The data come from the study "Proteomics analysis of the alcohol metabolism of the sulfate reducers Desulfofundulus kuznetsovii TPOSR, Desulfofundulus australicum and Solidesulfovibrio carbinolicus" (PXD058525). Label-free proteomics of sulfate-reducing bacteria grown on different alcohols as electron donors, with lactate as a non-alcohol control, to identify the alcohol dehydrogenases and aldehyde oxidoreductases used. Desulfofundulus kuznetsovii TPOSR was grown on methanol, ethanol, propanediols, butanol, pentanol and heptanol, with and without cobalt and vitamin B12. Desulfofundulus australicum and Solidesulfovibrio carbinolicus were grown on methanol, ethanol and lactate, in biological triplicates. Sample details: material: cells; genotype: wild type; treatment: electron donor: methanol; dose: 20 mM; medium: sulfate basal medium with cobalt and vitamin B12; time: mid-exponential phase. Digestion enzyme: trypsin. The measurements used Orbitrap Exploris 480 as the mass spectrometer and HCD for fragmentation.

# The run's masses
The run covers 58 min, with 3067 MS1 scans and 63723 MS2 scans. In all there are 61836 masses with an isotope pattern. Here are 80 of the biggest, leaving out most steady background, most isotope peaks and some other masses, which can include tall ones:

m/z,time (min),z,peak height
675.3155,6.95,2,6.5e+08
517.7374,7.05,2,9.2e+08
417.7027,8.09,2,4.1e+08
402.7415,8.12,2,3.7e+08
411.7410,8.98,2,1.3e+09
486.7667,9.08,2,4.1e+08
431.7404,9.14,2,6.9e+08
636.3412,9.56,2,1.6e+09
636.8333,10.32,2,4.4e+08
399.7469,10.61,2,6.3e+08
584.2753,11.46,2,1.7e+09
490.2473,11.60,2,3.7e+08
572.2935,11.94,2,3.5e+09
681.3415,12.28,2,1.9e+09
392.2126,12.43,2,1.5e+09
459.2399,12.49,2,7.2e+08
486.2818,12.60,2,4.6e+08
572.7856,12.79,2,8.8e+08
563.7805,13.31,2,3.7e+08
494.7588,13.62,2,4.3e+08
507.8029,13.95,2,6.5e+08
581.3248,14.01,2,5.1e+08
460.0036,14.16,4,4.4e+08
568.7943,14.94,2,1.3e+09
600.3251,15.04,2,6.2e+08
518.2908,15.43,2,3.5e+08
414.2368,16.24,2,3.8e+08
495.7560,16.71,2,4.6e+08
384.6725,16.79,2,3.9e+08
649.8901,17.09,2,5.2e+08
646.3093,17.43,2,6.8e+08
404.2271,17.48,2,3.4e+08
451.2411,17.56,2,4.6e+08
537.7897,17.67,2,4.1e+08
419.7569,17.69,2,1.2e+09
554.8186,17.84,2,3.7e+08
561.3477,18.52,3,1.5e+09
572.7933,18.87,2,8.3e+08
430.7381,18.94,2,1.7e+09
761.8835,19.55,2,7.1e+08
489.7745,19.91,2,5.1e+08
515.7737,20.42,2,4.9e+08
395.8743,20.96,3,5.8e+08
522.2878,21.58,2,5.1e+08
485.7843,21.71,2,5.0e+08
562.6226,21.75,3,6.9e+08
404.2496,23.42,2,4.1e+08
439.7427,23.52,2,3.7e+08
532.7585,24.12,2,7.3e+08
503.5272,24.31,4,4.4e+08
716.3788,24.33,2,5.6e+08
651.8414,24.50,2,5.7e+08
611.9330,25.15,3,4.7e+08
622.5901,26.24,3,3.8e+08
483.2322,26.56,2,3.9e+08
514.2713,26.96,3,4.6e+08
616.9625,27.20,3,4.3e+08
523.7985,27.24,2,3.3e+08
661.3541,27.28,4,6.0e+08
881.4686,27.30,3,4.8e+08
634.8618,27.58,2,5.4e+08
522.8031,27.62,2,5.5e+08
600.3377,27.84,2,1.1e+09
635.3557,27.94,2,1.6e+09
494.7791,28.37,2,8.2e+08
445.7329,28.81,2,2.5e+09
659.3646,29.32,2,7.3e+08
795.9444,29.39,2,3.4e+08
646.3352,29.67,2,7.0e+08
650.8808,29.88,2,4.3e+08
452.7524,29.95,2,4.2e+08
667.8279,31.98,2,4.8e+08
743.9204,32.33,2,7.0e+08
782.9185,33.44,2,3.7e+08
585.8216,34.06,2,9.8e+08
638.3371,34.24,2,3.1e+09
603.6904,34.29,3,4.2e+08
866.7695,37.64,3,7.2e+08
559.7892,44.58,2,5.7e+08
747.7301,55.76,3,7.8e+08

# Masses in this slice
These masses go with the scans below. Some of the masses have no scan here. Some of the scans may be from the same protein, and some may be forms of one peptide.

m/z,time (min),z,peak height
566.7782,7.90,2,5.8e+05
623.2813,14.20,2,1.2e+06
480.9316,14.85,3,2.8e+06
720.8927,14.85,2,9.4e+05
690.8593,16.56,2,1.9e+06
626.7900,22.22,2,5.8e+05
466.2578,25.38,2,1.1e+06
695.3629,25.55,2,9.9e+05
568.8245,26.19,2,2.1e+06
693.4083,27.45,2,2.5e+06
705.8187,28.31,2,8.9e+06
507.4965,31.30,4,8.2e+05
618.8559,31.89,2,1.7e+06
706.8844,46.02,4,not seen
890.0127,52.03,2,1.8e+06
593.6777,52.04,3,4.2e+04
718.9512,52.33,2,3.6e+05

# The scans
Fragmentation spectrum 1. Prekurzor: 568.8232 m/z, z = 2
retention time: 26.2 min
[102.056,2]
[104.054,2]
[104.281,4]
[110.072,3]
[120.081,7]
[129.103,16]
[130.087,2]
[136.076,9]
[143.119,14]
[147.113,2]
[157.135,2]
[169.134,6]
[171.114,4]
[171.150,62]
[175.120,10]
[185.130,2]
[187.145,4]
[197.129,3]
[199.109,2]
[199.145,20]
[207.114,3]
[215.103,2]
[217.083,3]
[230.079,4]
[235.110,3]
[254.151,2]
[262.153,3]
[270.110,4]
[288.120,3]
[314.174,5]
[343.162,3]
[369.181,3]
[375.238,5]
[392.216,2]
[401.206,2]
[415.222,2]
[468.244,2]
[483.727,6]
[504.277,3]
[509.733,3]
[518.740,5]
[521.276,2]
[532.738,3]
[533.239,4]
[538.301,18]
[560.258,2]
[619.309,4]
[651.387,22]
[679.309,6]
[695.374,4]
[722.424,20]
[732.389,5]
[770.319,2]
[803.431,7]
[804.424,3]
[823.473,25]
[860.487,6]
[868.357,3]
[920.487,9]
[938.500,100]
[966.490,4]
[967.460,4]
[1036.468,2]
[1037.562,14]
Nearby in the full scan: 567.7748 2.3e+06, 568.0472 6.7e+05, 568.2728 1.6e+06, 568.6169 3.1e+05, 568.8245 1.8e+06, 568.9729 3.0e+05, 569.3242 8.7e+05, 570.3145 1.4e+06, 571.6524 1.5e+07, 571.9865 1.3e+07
Putative peptide: VVDTALYLSR
Confidence: 99%
Marked peaks:
imm. Y 136.08
internal AL-CO 157.14
a2 171.15
y1 175.12
internal AL 185.13
b2 199.15
internal VD 215.10
internal DT 217.08
y2 262.15
internal DTA-H2O 270.11
internal DTA 288.12
b3 314.17
y3 375.24
internal DTAL 401.21
b4 415.22
b5-H2O 468.24
y4-NH3 521.28
y4 538.30
y5 651.39
y6 722.42
y7 823.47
y8-H2O 920.49
y8 938.50
y9 1037.56

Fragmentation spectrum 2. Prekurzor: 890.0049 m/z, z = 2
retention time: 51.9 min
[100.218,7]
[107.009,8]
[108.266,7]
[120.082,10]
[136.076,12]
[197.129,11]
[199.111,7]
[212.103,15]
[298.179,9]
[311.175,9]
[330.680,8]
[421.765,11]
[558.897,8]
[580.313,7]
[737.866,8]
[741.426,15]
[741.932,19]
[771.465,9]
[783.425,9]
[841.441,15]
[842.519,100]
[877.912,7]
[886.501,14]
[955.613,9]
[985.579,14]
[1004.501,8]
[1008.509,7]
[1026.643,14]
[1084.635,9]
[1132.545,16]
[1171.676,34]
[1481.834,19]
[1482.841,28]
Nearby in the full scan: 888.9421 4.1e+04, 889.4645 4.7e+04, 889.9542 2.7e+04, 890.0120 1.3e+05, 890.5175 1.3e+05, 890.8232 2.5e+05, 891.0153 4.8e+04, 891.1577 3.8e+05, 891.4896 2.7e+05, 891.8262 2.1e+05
Putative peptide: VPTPNVSVVDLVAELAR
Confidence: 90%
Marked peaks:
b2 197.13
b3 298.18
internal PNV 311.18
y14 2+ 741.43
y14 2+ M+1 741.93
y7 771.47
y15-NH3 2+ 783.43
y8 886.50
y9 985.58
y10 1084.64
y11 1171.68
y14 1481.83
y14 M+1 1482.84

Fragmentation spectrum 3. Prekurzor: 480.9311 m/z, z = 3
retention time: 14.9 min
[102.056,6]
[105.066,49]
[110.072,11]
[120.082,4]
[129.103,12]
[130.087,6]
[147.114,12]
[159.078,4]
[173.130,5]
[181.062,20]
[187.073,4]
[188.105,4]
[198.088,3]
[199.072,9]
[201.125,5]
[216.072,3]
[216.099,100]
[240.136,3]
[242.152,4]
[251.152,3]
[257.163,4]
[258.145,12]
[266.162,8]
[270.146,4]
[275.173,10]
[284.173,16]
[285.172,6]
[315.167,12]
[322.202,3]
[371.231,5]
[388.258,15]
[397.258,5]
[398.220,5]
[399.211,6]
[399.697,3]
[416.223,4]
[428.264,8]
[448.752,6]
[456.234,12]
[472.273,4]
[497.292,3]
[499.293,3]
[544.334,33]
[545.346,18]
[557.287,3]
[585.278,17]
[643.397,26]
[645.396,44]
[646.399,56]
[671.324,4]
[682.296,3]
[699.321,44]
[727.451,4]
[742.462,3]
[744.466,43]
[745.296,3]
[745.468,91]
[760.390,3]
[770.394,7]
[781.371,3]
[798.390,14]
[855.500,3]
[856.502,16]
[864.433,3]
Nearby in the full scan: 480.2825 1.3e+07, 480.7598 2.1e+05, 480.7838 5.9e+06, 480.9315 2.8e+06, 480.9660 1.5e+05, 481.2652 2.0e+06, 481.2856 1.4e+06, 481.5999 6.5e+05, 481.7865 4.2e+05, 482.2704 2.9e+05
Putative peptide: RQNGENVVFIHK
Confidence: 99%
Marked peaks:
imm. E 102.06
imm. H 110.07
imm. F 120.08
y1-H2O 129.10
y1-NH3 130.09
y1 147.11
y2-H2O 266.16
y2 284.17
b2 285.17
y5 2+ 322.20
y3 397.26
internal FIH 398.22
b3 399.21
b7 2+ 399.70
b4 456.23
internal VFIH 497.29
b5 585.28
y5 643.40
a6 671.32
b6-NH3 682.30
b6 699.32
y6 742.46
a7 770.39
b7-NH3 781.37
b7 798.39
y7 856.50

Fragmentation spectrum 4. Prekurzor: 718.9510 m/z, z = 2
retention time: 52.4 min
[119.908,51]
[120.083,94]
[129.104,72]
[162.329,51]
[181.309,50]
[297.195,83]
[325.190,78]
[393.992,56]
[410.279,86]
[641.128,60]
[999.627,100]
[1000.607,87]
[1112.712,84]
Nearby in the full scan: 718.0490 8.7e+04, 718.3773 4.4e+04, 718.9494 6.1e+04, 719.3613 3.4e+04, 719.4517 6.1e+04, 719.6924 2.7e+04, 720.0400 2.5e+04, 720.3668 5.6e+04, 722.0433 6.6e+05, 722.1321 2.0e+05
Putative peptide: GPGLLGSLLVGLAAAK
Confidence: 60%
Marked peaks:
y1-H2O 129.10
a4 297.20
b4 325.19
y11 999.63
y12 1112.71

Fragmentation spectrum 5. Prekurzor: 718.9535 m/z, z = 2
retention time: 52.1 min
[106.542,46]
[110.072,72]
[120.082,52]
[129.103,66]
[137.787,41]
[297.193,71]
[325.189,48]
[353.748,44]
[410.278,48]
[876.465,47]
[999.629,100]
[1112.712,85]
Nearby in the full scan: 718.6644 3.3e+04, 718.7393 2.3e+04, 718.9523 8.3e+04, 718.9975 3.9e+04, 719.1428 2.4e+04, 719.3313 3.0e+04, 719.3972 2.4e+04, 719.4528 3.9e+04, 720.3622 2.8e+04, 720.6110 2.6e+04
Putative peptide: GPGLLGSLLVGLAAAK
Confidence: 60%
Marked peaks:
y1-H2O 129.10
a4 297.19
b4 325.19
y11 999.63
y12 1112.71

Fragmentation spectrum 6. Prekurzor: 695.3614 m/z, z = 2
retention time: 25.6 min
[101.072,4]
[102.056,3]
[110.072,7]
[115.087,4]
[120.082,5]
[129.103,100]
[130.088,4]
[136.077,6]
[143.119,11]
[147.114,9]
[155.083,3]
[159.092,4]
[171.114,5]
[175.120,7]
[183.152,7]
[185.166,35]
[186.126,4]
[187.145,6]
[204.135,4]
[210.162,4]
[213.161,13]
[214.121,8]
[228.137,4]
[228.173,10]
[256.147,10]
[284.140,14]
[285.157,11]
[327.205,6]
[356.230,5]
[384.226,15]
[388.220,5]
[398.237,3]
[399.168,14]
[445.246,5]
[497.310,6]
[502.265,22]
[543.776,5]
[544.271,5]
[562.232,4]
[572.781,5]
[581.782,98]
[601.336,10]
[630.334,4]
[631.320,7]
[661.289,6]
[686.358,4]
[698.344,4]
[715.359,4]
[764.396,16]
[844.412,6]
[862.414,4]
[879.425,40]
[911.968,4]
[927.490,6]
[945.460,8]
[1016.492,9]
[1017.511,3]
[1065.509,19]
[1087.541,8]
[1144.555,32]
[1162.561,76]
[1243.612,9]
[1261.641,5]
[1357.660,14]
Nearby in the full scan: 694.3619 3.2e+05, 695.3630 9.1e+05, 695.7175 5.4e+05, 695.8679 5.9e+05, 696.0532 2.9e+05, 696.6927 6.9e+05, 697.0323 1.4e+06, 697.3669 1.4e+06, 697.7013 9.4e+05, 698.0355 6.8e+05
Putative peptide: KVPWDYVGGPSGK
Confidence: 90%
Marked peaks:
y1-H2O 129.10
y1-NH3 130.09
imm. Y 136.08
y1 147.11
internal GP 155.08
imm. W 159.09
y2-H2O 186.13
y2 204.14
b2-H2O 210.16
internal VGG 214.12
b2 228.17
internal PW-CO 256.15
internal PW 284.14
y4 388.22
internal PWD 399.17
y5 445.25
y6 502.27
internal PWDY 562.23
y11-H2O 2+ 572.78
y11 2+ 581.78
y7 601.34
y12 2+ 631.32
parent-H2O 2+ 686.36
y8 764.40
y9-NH3 862.41
y9 879.43
b8-H2O 927.49
y10 1065.51
y11-H2O 1144.56
y11 1162.56
b12 1243.61
y12 1261.64

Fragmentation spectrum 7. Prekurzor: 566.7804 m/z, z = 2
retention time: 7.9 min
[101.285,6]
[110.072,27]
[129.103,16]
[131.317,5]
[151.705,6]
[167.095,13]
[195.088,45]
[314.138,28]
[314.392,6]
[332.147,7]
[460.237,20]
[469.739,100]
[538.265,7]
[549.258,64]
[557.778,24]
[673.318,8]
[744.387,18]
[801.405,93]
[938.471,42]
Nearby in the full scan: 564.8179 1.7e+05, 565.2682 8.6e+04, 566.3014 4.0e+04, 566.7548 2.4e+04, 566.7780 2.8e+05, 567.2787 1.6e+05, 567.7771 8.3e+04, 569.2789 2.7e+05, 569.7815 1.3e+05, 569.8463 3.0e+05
Putative peptide: GHHGGQVPMGR
Confidence: 99%
Marked peaks:
imm. H 110.07
a2 167.10
b2 195.09
b3-H2O 314.14
b3 332.15
y4 460.24
y9 2+ 469.74
y10 2+ 538.27
parent-H2O 2+ 557.78
b7 673.32
y7 744.39
y8 801.41
y9 938.47

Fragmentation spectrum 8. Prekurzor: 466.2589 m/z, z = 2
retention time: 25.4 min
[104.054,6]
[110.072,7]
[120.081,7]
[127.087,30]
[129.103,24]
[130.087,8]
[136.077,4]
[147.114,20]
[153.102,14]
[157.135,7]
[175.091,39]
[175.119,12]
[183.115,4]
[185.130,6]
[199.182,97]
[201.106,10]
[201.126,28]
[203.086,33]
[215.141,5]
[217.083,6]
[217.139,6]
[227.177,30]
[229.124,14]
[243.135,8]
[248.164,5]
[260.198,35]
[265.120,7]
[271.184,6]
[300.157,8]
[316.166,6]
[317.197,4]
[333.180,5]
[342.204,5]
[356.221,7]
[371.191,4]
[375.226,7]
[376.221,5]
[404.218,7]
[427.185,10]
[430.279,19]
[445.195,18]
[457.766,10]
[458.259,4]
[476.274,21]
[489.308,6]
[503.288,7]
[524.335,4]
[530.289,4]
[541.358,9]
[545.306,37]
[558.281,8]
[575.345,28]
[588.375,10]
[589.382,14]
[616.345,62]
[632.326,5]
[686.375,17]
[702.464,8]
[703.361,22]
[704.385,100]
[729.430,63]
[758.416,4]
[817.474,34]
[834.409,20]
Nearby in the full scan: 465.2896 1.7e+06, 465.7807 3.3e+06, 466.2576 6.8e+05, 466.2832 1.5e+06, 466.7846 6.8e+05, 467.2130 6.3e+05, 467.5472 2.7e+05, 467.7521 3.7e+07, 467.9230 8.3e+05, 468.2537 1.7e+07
Putative peptide: AMLADLAAR
Confidence: 99%
Marked peaks:
imm. M 104.05
a2 175.09
y1 175.12
b2 203.09
internal LAD 300.16
y3 317.20
y4 430.28
y5 545.31
y6 616.35
y7 729.43

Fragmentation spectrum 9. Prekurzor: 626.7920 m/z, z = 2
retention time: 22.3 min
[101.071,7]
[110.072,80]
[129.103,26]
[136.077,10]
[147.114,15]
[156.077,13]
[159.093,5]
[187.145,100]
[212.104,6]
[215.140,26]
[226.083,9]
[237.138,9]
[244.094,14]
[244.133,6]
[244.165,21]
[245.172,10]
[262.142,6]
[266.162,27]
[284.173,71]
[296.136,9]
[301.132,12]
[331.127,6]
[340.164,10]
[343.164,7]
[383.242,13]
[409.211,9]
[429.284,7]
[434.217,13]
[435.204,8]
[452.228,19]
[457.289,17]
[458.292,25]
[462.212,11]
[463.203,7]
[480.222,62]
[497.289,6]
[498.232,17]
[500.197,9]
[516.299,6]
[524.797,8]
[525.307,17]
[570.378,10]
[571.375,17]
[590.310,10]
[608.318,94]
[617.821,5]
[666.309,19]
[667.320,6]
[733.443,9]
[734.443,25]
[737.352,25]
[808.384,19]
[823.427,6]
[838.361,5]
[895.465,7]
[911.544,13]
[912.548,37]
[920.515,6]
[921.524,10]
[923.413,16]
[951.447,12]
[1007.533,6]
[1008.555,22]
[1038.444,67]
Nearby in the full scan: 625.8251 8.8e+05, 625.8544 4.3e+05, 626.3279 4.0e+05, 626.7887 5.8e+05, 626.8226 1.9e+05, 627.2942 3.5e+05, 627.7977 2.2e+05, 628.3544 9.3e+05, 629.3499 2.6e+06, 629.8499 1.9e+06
Putative peptide: TLDDAAGEAFDK
Confidence: 99%
Marked peaks:
y1-H2O 129.10
y1 147.11
a2 187.15
b2 215.14
y2-H2O 244.13
y2 262.14
y3 409.21
y9 2+ 462.21
y6 666.31
y7 737.35
y8 808.38
y9 923.41
y10 1038.44
Probable second peptide in the scan: ENSWYLPGRK [z=2] - b2 244.09, b3 331.13, y4 457.29, y5 570.38, y6 733.44

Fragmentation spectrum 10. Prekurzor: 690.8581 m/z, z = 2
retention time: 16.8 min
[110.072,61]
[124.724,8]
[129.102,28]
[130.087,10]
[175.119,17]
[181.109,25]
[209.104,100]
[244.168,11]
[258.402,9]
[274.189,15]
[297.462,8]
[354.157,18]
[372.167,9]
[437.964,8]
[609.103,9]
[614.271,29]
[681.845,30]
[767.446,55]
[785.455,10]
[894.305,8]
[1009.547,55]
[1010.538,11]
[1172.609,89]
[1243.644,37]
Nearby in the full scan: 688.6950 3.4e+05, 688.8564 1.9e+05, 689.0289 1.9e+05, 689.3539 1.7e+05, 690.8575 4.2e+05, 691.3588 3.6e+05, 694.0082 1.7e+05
Putative peptide: HAYGGQPGPLEVR
Confidence: 99%
Marked peaks:
imm. H 110.07
y1 175.12
a2 181.11
b2 209.10
y2 274.19
b3-H2O 354.16
b3 372.17
b6 614.27
parent-H2O 2+ 681.85
y7 767.45
y10 1009.55
y11 1172.61
y12 1243.64

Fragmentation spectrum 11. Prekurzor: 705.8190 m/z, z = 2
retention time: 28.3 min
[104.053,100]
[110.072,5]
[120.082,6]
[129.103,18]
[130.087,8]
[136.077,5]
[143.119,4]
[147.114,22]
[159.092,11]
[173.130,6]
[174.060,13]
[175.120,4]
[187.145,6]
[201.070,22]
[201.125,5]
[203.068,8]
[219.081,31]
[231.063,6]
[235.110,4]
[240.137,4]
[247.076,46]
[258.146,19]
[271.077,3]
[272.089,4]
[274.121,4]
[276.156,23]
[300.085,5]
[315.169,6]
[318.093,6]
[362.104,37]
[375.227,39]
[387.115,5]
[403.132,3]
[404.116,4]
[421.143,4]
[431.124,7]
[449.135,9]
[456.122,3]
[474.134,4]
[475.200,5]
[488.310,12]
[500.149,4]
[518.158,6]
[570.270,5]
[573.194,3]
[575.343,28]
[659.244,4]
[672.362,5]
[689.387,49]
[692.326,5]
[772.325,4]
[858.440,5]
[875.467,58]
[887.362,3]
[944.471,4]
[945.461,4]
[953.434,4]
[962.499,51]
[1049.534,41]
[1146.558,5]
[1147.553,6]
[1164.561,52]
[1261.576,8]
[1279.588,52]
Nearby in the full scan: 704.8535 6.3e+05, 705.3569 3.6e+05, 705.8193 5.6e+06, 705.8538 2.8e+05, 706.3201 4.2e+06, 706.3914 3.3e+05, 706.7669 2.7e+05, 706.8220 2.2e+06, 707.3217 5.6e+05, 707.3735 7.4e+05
Putative peptide: MDDSSWNSIVEK
Confidence: 99%
Marked peaks:
imm. M 104.05
y1-H2O 129.10
y1-NH3 130.09
y1 147.11
imm. W 159.09
internal SI-CO 173.13
internal SI 201.13
internal DS 203.07
a2 219.08
internal DD 231.06
b2 247.08
y2-H2O 258.15
internal SW 274.12
y2 276.16
internal DDS-H2O 300.09
internal NSI 315.17
internal DDS 318.09
b3 362.10
y3 375.23
a4 421.14
b4-H2O 431.12
b4 449.14
y4 488.31
b5-H2O 518.16
y5 575.34
y6-NH3 672.36
y6 689.39
y7-NH3 858.44
y7 875.47
y8 962.50
y9 1049.53
y10-H2O 1146.56
y10-H2O M+1 1147.55
y10 1164.56
y11-H2O 1261.58
y11 1279.59

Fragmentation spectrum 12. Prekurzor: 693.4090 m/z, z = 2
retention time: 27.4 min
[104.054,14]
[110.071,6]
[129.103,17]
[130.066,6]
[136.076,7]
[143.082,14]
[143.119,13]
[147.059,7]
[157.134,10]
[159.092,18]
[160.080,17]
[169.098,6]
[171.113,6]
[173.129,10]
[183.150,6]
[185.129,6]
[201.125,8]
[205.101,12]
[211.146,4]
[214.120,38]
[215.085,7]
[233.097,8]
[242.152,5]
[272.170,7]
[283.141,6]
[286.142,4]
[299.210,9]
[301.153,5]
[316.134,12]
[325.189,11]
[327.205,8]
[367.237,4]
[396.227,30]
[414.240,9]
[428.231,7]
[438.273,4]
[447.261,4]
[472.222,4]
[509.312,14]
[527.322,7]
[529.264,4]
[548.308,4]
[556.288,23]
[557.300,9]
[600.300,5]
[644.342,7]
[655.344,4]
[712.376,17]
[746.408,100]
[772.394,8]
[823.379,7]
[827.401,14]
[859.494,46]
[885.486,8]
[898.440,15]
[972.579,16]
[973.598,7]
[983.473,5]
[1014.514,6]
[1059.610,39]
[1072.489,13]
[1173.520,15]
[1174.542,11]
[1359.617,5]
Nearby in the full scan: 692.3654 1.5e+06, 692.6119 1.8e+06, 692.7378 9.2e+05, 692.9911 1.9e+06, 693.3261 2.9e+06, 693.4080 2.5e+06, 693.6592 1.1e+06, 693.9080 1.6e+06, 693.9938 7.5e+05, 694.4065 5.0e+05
Putative peptide: AAALSIIPTTTGAAK
Confidence: 99%
Marked peaks:
y1-H2O 129.10
b2 143.08
internal AL-CO 157.13
internal IP-CO 183.15
internal AL 185.13
y2-NH3 201.13
internal IP 211.15
b3 214.12
a4 299.21
internal TGAA 301.15
b4 327.21
b5-H2O 396.23
b5 414.24
y5 447.26
b6-H2O 509.31
b6 527.32
internal PTTTGA 529.26
y6 548.31
y8 746.41
y9 859.49
y10 972.58
y11 1059.61

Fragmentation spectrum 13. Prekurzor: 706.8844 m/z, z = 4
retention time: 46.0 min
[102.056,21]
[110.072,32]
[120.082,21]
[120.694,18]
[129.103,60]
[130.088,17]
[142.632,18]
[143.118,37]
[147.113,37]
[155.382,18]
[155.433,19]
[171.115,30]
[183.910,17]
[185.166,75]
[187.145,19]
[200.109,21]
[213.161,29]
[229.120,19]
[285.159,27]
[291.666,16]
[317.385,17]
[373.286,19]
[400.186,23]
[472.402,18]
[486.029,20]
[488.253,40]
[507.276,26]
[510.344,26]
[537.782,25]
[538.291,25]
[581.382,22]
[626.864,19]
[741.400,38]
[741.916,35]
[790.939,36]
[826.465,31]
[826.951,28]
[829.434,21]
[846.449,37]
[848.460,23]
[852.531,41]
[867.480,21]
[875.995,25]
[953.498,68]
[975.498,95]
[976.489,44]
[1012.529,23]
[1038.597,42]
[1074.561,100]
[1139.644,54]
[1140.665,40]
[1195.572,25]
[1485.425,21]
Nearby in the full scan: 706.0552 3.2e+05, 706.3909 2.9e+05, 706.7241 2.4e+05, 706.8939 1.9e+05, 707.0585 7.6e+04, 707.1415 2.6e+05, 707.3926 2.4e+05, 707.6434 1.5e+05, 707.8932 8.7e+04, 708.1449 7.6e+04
Putative peptide: AALNHPELEVVAVNDLTDAGTLAHLLK
Confidence: 90%
Marked peaks:
imm. E 102.06
imm. H 110.07
y1-H2O 129.10
y1-NH3 130.09
internal VA-CO 143.12
y1 147.11
internal VA 171.12
y3 2+ 187.15
internal EV 229.12
internal AVN 285.16
y3 373.29
internal AVND 400.19
b9 2+ 488.25
b5 507.28
y4 510.34
b10 2+ 537.78
y5 581.38
y12 2+ 626.86
y14 2+ 741.40
y15 2+ 790.94
y16 2+ 826.47
b8-NH3 829.43
b8 846.45
y8 852.53
y17-NH3 2+ 867.48
y17 2+ 876.00
b9 975.50
y10 1038.60
b10 1074.56
y11 1139.64

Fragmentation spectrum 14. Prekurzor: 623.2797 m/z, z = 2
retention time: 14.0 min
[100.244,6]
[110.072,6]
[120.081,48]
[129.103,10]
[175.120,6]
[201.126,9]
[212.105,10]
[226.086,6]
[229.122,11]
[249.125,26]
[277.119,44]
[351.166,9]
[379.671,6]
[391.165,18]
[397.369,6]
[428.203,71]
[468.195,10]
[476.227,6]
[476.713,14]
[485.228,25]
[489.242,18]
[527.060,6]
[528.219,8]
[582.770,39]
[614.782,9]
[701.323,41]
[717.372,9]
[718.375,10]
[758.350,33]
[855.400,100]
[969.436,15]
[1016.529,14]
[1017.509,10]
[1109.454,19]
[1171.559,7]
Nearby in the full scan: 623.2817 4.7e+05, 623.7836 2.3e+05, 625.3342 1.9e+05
Putative peptide: FENPGPDAEGGR
Confidence: 99%
Marked peaks:
imm. F 120.08
y1 175.12
internal NP 212.11
a2 249.13
b2 277.12
y7 2+ 351.17
y8 2+ 379.67
b3 391.17
y9 2+ 428.20
y10-H2O 2+ 476.23
y10-NH3 2+ 476.71
y10 2+ 485.23
y5 489.24
b5-NH3 528.22
y7 701.32
y8 758.35
y9 855.40
y10 969.44

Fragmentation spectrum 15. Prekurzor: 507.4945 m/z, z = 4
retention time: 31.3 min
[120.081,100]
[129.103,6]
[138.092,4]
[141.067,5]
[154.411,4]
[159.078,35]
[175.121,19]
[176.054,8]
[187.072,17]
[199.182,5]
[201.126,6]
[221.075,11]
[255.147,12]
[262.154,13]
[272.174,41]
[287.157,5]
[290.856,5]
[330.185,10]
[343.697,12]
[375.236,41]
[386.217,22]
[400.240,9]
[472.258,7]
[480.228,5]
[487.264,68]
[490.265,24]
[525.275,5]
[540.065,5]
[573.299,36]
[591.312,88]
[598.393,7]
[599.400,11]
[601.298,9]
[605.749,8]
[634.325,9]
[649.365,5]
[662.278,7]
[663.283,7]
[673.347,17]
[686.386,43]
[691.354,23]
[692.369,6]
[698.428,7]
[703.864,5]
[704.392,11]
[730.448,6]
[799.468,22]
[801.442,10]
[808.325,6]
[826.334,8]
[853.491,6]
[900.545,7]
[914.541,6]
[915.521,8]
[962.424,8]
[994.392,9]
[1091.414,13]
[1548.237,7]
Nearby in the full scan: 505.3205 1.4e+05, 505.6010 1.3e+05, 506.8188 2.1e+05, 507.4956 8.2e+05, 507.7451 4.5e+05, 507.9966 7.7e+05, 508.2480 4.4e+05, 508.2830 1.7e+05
Putative peptide: none found

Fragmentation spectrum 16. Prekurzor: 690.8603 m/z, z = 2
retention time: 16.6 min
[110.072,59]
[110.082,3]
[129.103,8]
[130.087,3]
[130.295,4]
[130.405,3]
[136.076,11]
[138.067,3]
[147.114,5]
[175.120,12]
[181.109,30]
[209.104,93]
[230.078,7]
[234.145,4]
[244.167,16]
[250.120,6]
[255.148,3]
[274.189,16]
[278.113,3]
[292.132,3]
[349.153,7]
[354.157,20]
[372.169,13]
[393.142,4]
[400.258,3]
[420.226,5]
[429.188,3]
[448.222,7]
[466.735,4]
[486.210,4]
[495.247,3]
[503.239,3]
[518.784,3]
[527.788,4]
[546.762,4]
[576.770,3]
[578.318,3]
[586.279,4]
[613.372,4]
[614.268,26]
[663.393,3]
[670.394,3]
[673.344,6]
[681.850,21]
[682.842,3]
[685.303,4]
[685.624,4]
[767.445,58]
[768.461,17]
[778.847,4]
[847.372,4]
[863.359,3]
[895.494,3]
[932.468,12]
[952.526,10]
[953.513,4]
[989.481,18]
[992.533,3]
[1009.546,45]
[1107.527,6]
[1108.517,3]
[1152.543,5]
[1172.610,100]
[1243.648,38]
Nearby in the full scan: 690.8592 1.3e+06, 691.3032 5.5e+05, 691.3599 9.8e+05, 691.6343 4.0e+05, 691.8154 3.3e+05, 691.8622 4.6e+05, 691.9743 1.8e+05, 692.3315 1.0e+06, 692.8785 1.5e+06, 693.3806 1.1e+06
Same precursor as scan 10 and at about the same time. Shared peaks include that scan's b3, b6, y1, y2, y7, y10, y11 and y12.
Putative peptide: HAYGGQPGPLEVR
Confidence: 99%
Marked peaks:
imm. H 110.07
imm. Y 136.08
y1 175.12
a2 181.11
b2 209.10
y2 274.19
internal YGG 278.11
internal AYG 292.13
internal AYGG 349.15
b3-H2O 354.16
b3 372.17
b4 429.19
b5 486.21
a6 586.28
y5 613.37
b6 614.27
y6 670.39
parent-H2O 2+ 681.85
y7 767.45
y9 952.53
y10 1009.55
b11 1107.53
y11 1172.61
y12 1243.65

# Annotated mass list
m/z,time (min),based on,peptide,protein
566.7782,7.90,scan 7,GHHGGQVPMGR,Phosphohydrolase (A0A4P6HHQ5)
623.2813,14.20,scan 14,FENPGPDAEGGR,ATP-binding protein (A0A4P6HNG9)
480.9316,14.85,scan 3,RQNGENVVFIHK,ATP-binding protein (A0A4P6HNG9)
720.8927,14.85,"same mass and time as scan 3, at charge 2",RQNGENVVFIHK,ATP-binding protein (A0A4P6HNG9)
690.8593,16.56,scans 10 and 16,HAYGGQPGPLEVR,ATP-binding protein (A0A4P6HNG9)
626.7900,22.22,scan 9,TLDDAAGEAFDK,tsaD
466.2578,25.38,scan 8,AMLADLAAR,tsaD
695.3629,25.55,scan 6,KVPWDYVGGPSGK,tsaD
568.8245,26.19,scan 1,VVDTALYLSR,Glyceraldehyde-3-phosphate dehydrogenase (A0A1M5BUL0)
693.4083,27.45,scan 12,AAALSIIPTTTGAAK,Glyceraldehyde-3-phosphate dehydrogenase (A0A1M5BUL0)
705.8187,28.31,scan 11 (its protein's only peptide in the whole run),MDDSSWNSIVEK,NHLP leader peptide family natural product (A0A4P6I0V1) (rests on one peptide)
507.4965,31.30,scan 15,unassigned,-
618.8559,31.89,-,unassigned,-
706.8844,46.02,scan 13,AALNHPELEVVAVNDLTDAGTLAHLLK,a variant or close relative of Glyceraldehyde-3-phosphate dehydrogenase (A0A1M5BUL0)
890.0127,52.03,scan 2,VPTPNVSVVDLVAELAR,a variant or close relative of Glyceraldehyde-3-phosphate dehydrogenase (A0A1M5BUL0)
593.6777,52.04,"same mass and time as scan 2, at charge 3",VPTPNVSVVDLVAELAR,a variant or close relative of Glyceraldehyde-3-phosphate dehydrogenase (A0A1M5BUL0)
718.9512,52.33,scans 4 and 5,GPGLLGSLLVGLAAAK (uncertain),"tsaD, if the peptide is right"

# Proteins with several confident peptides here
- Scans 1, 2, 12 and 13: 4 peptides of Glyceraldehyde-3-phosphate dehydrogenase (SAMN02745218_02318, A0A1M5BUL0, Desulfofundulus australicus) or of its close relatives.
- Scans 3, 10, 14 and 16: 3 peptides of ATP-binding protein (C3Y92_14225, A0A4P6HNG9, Solidesulfovibrio carbinolicus). These scans cover residues 57-69, 95-106 and 122-133 of its 142 residues.
- Scans 6, 8 and 9: 3 peptides of tRNA N6-adenosine threonylcarbamoyltransferase (tsaD, A0A4P6I1F3, Solidesulfovibrio carbinolicus). These scans cover residues 155-166, 294-302 and 348-360 of its 371 residues. Scans 4 and 5 may belong here too.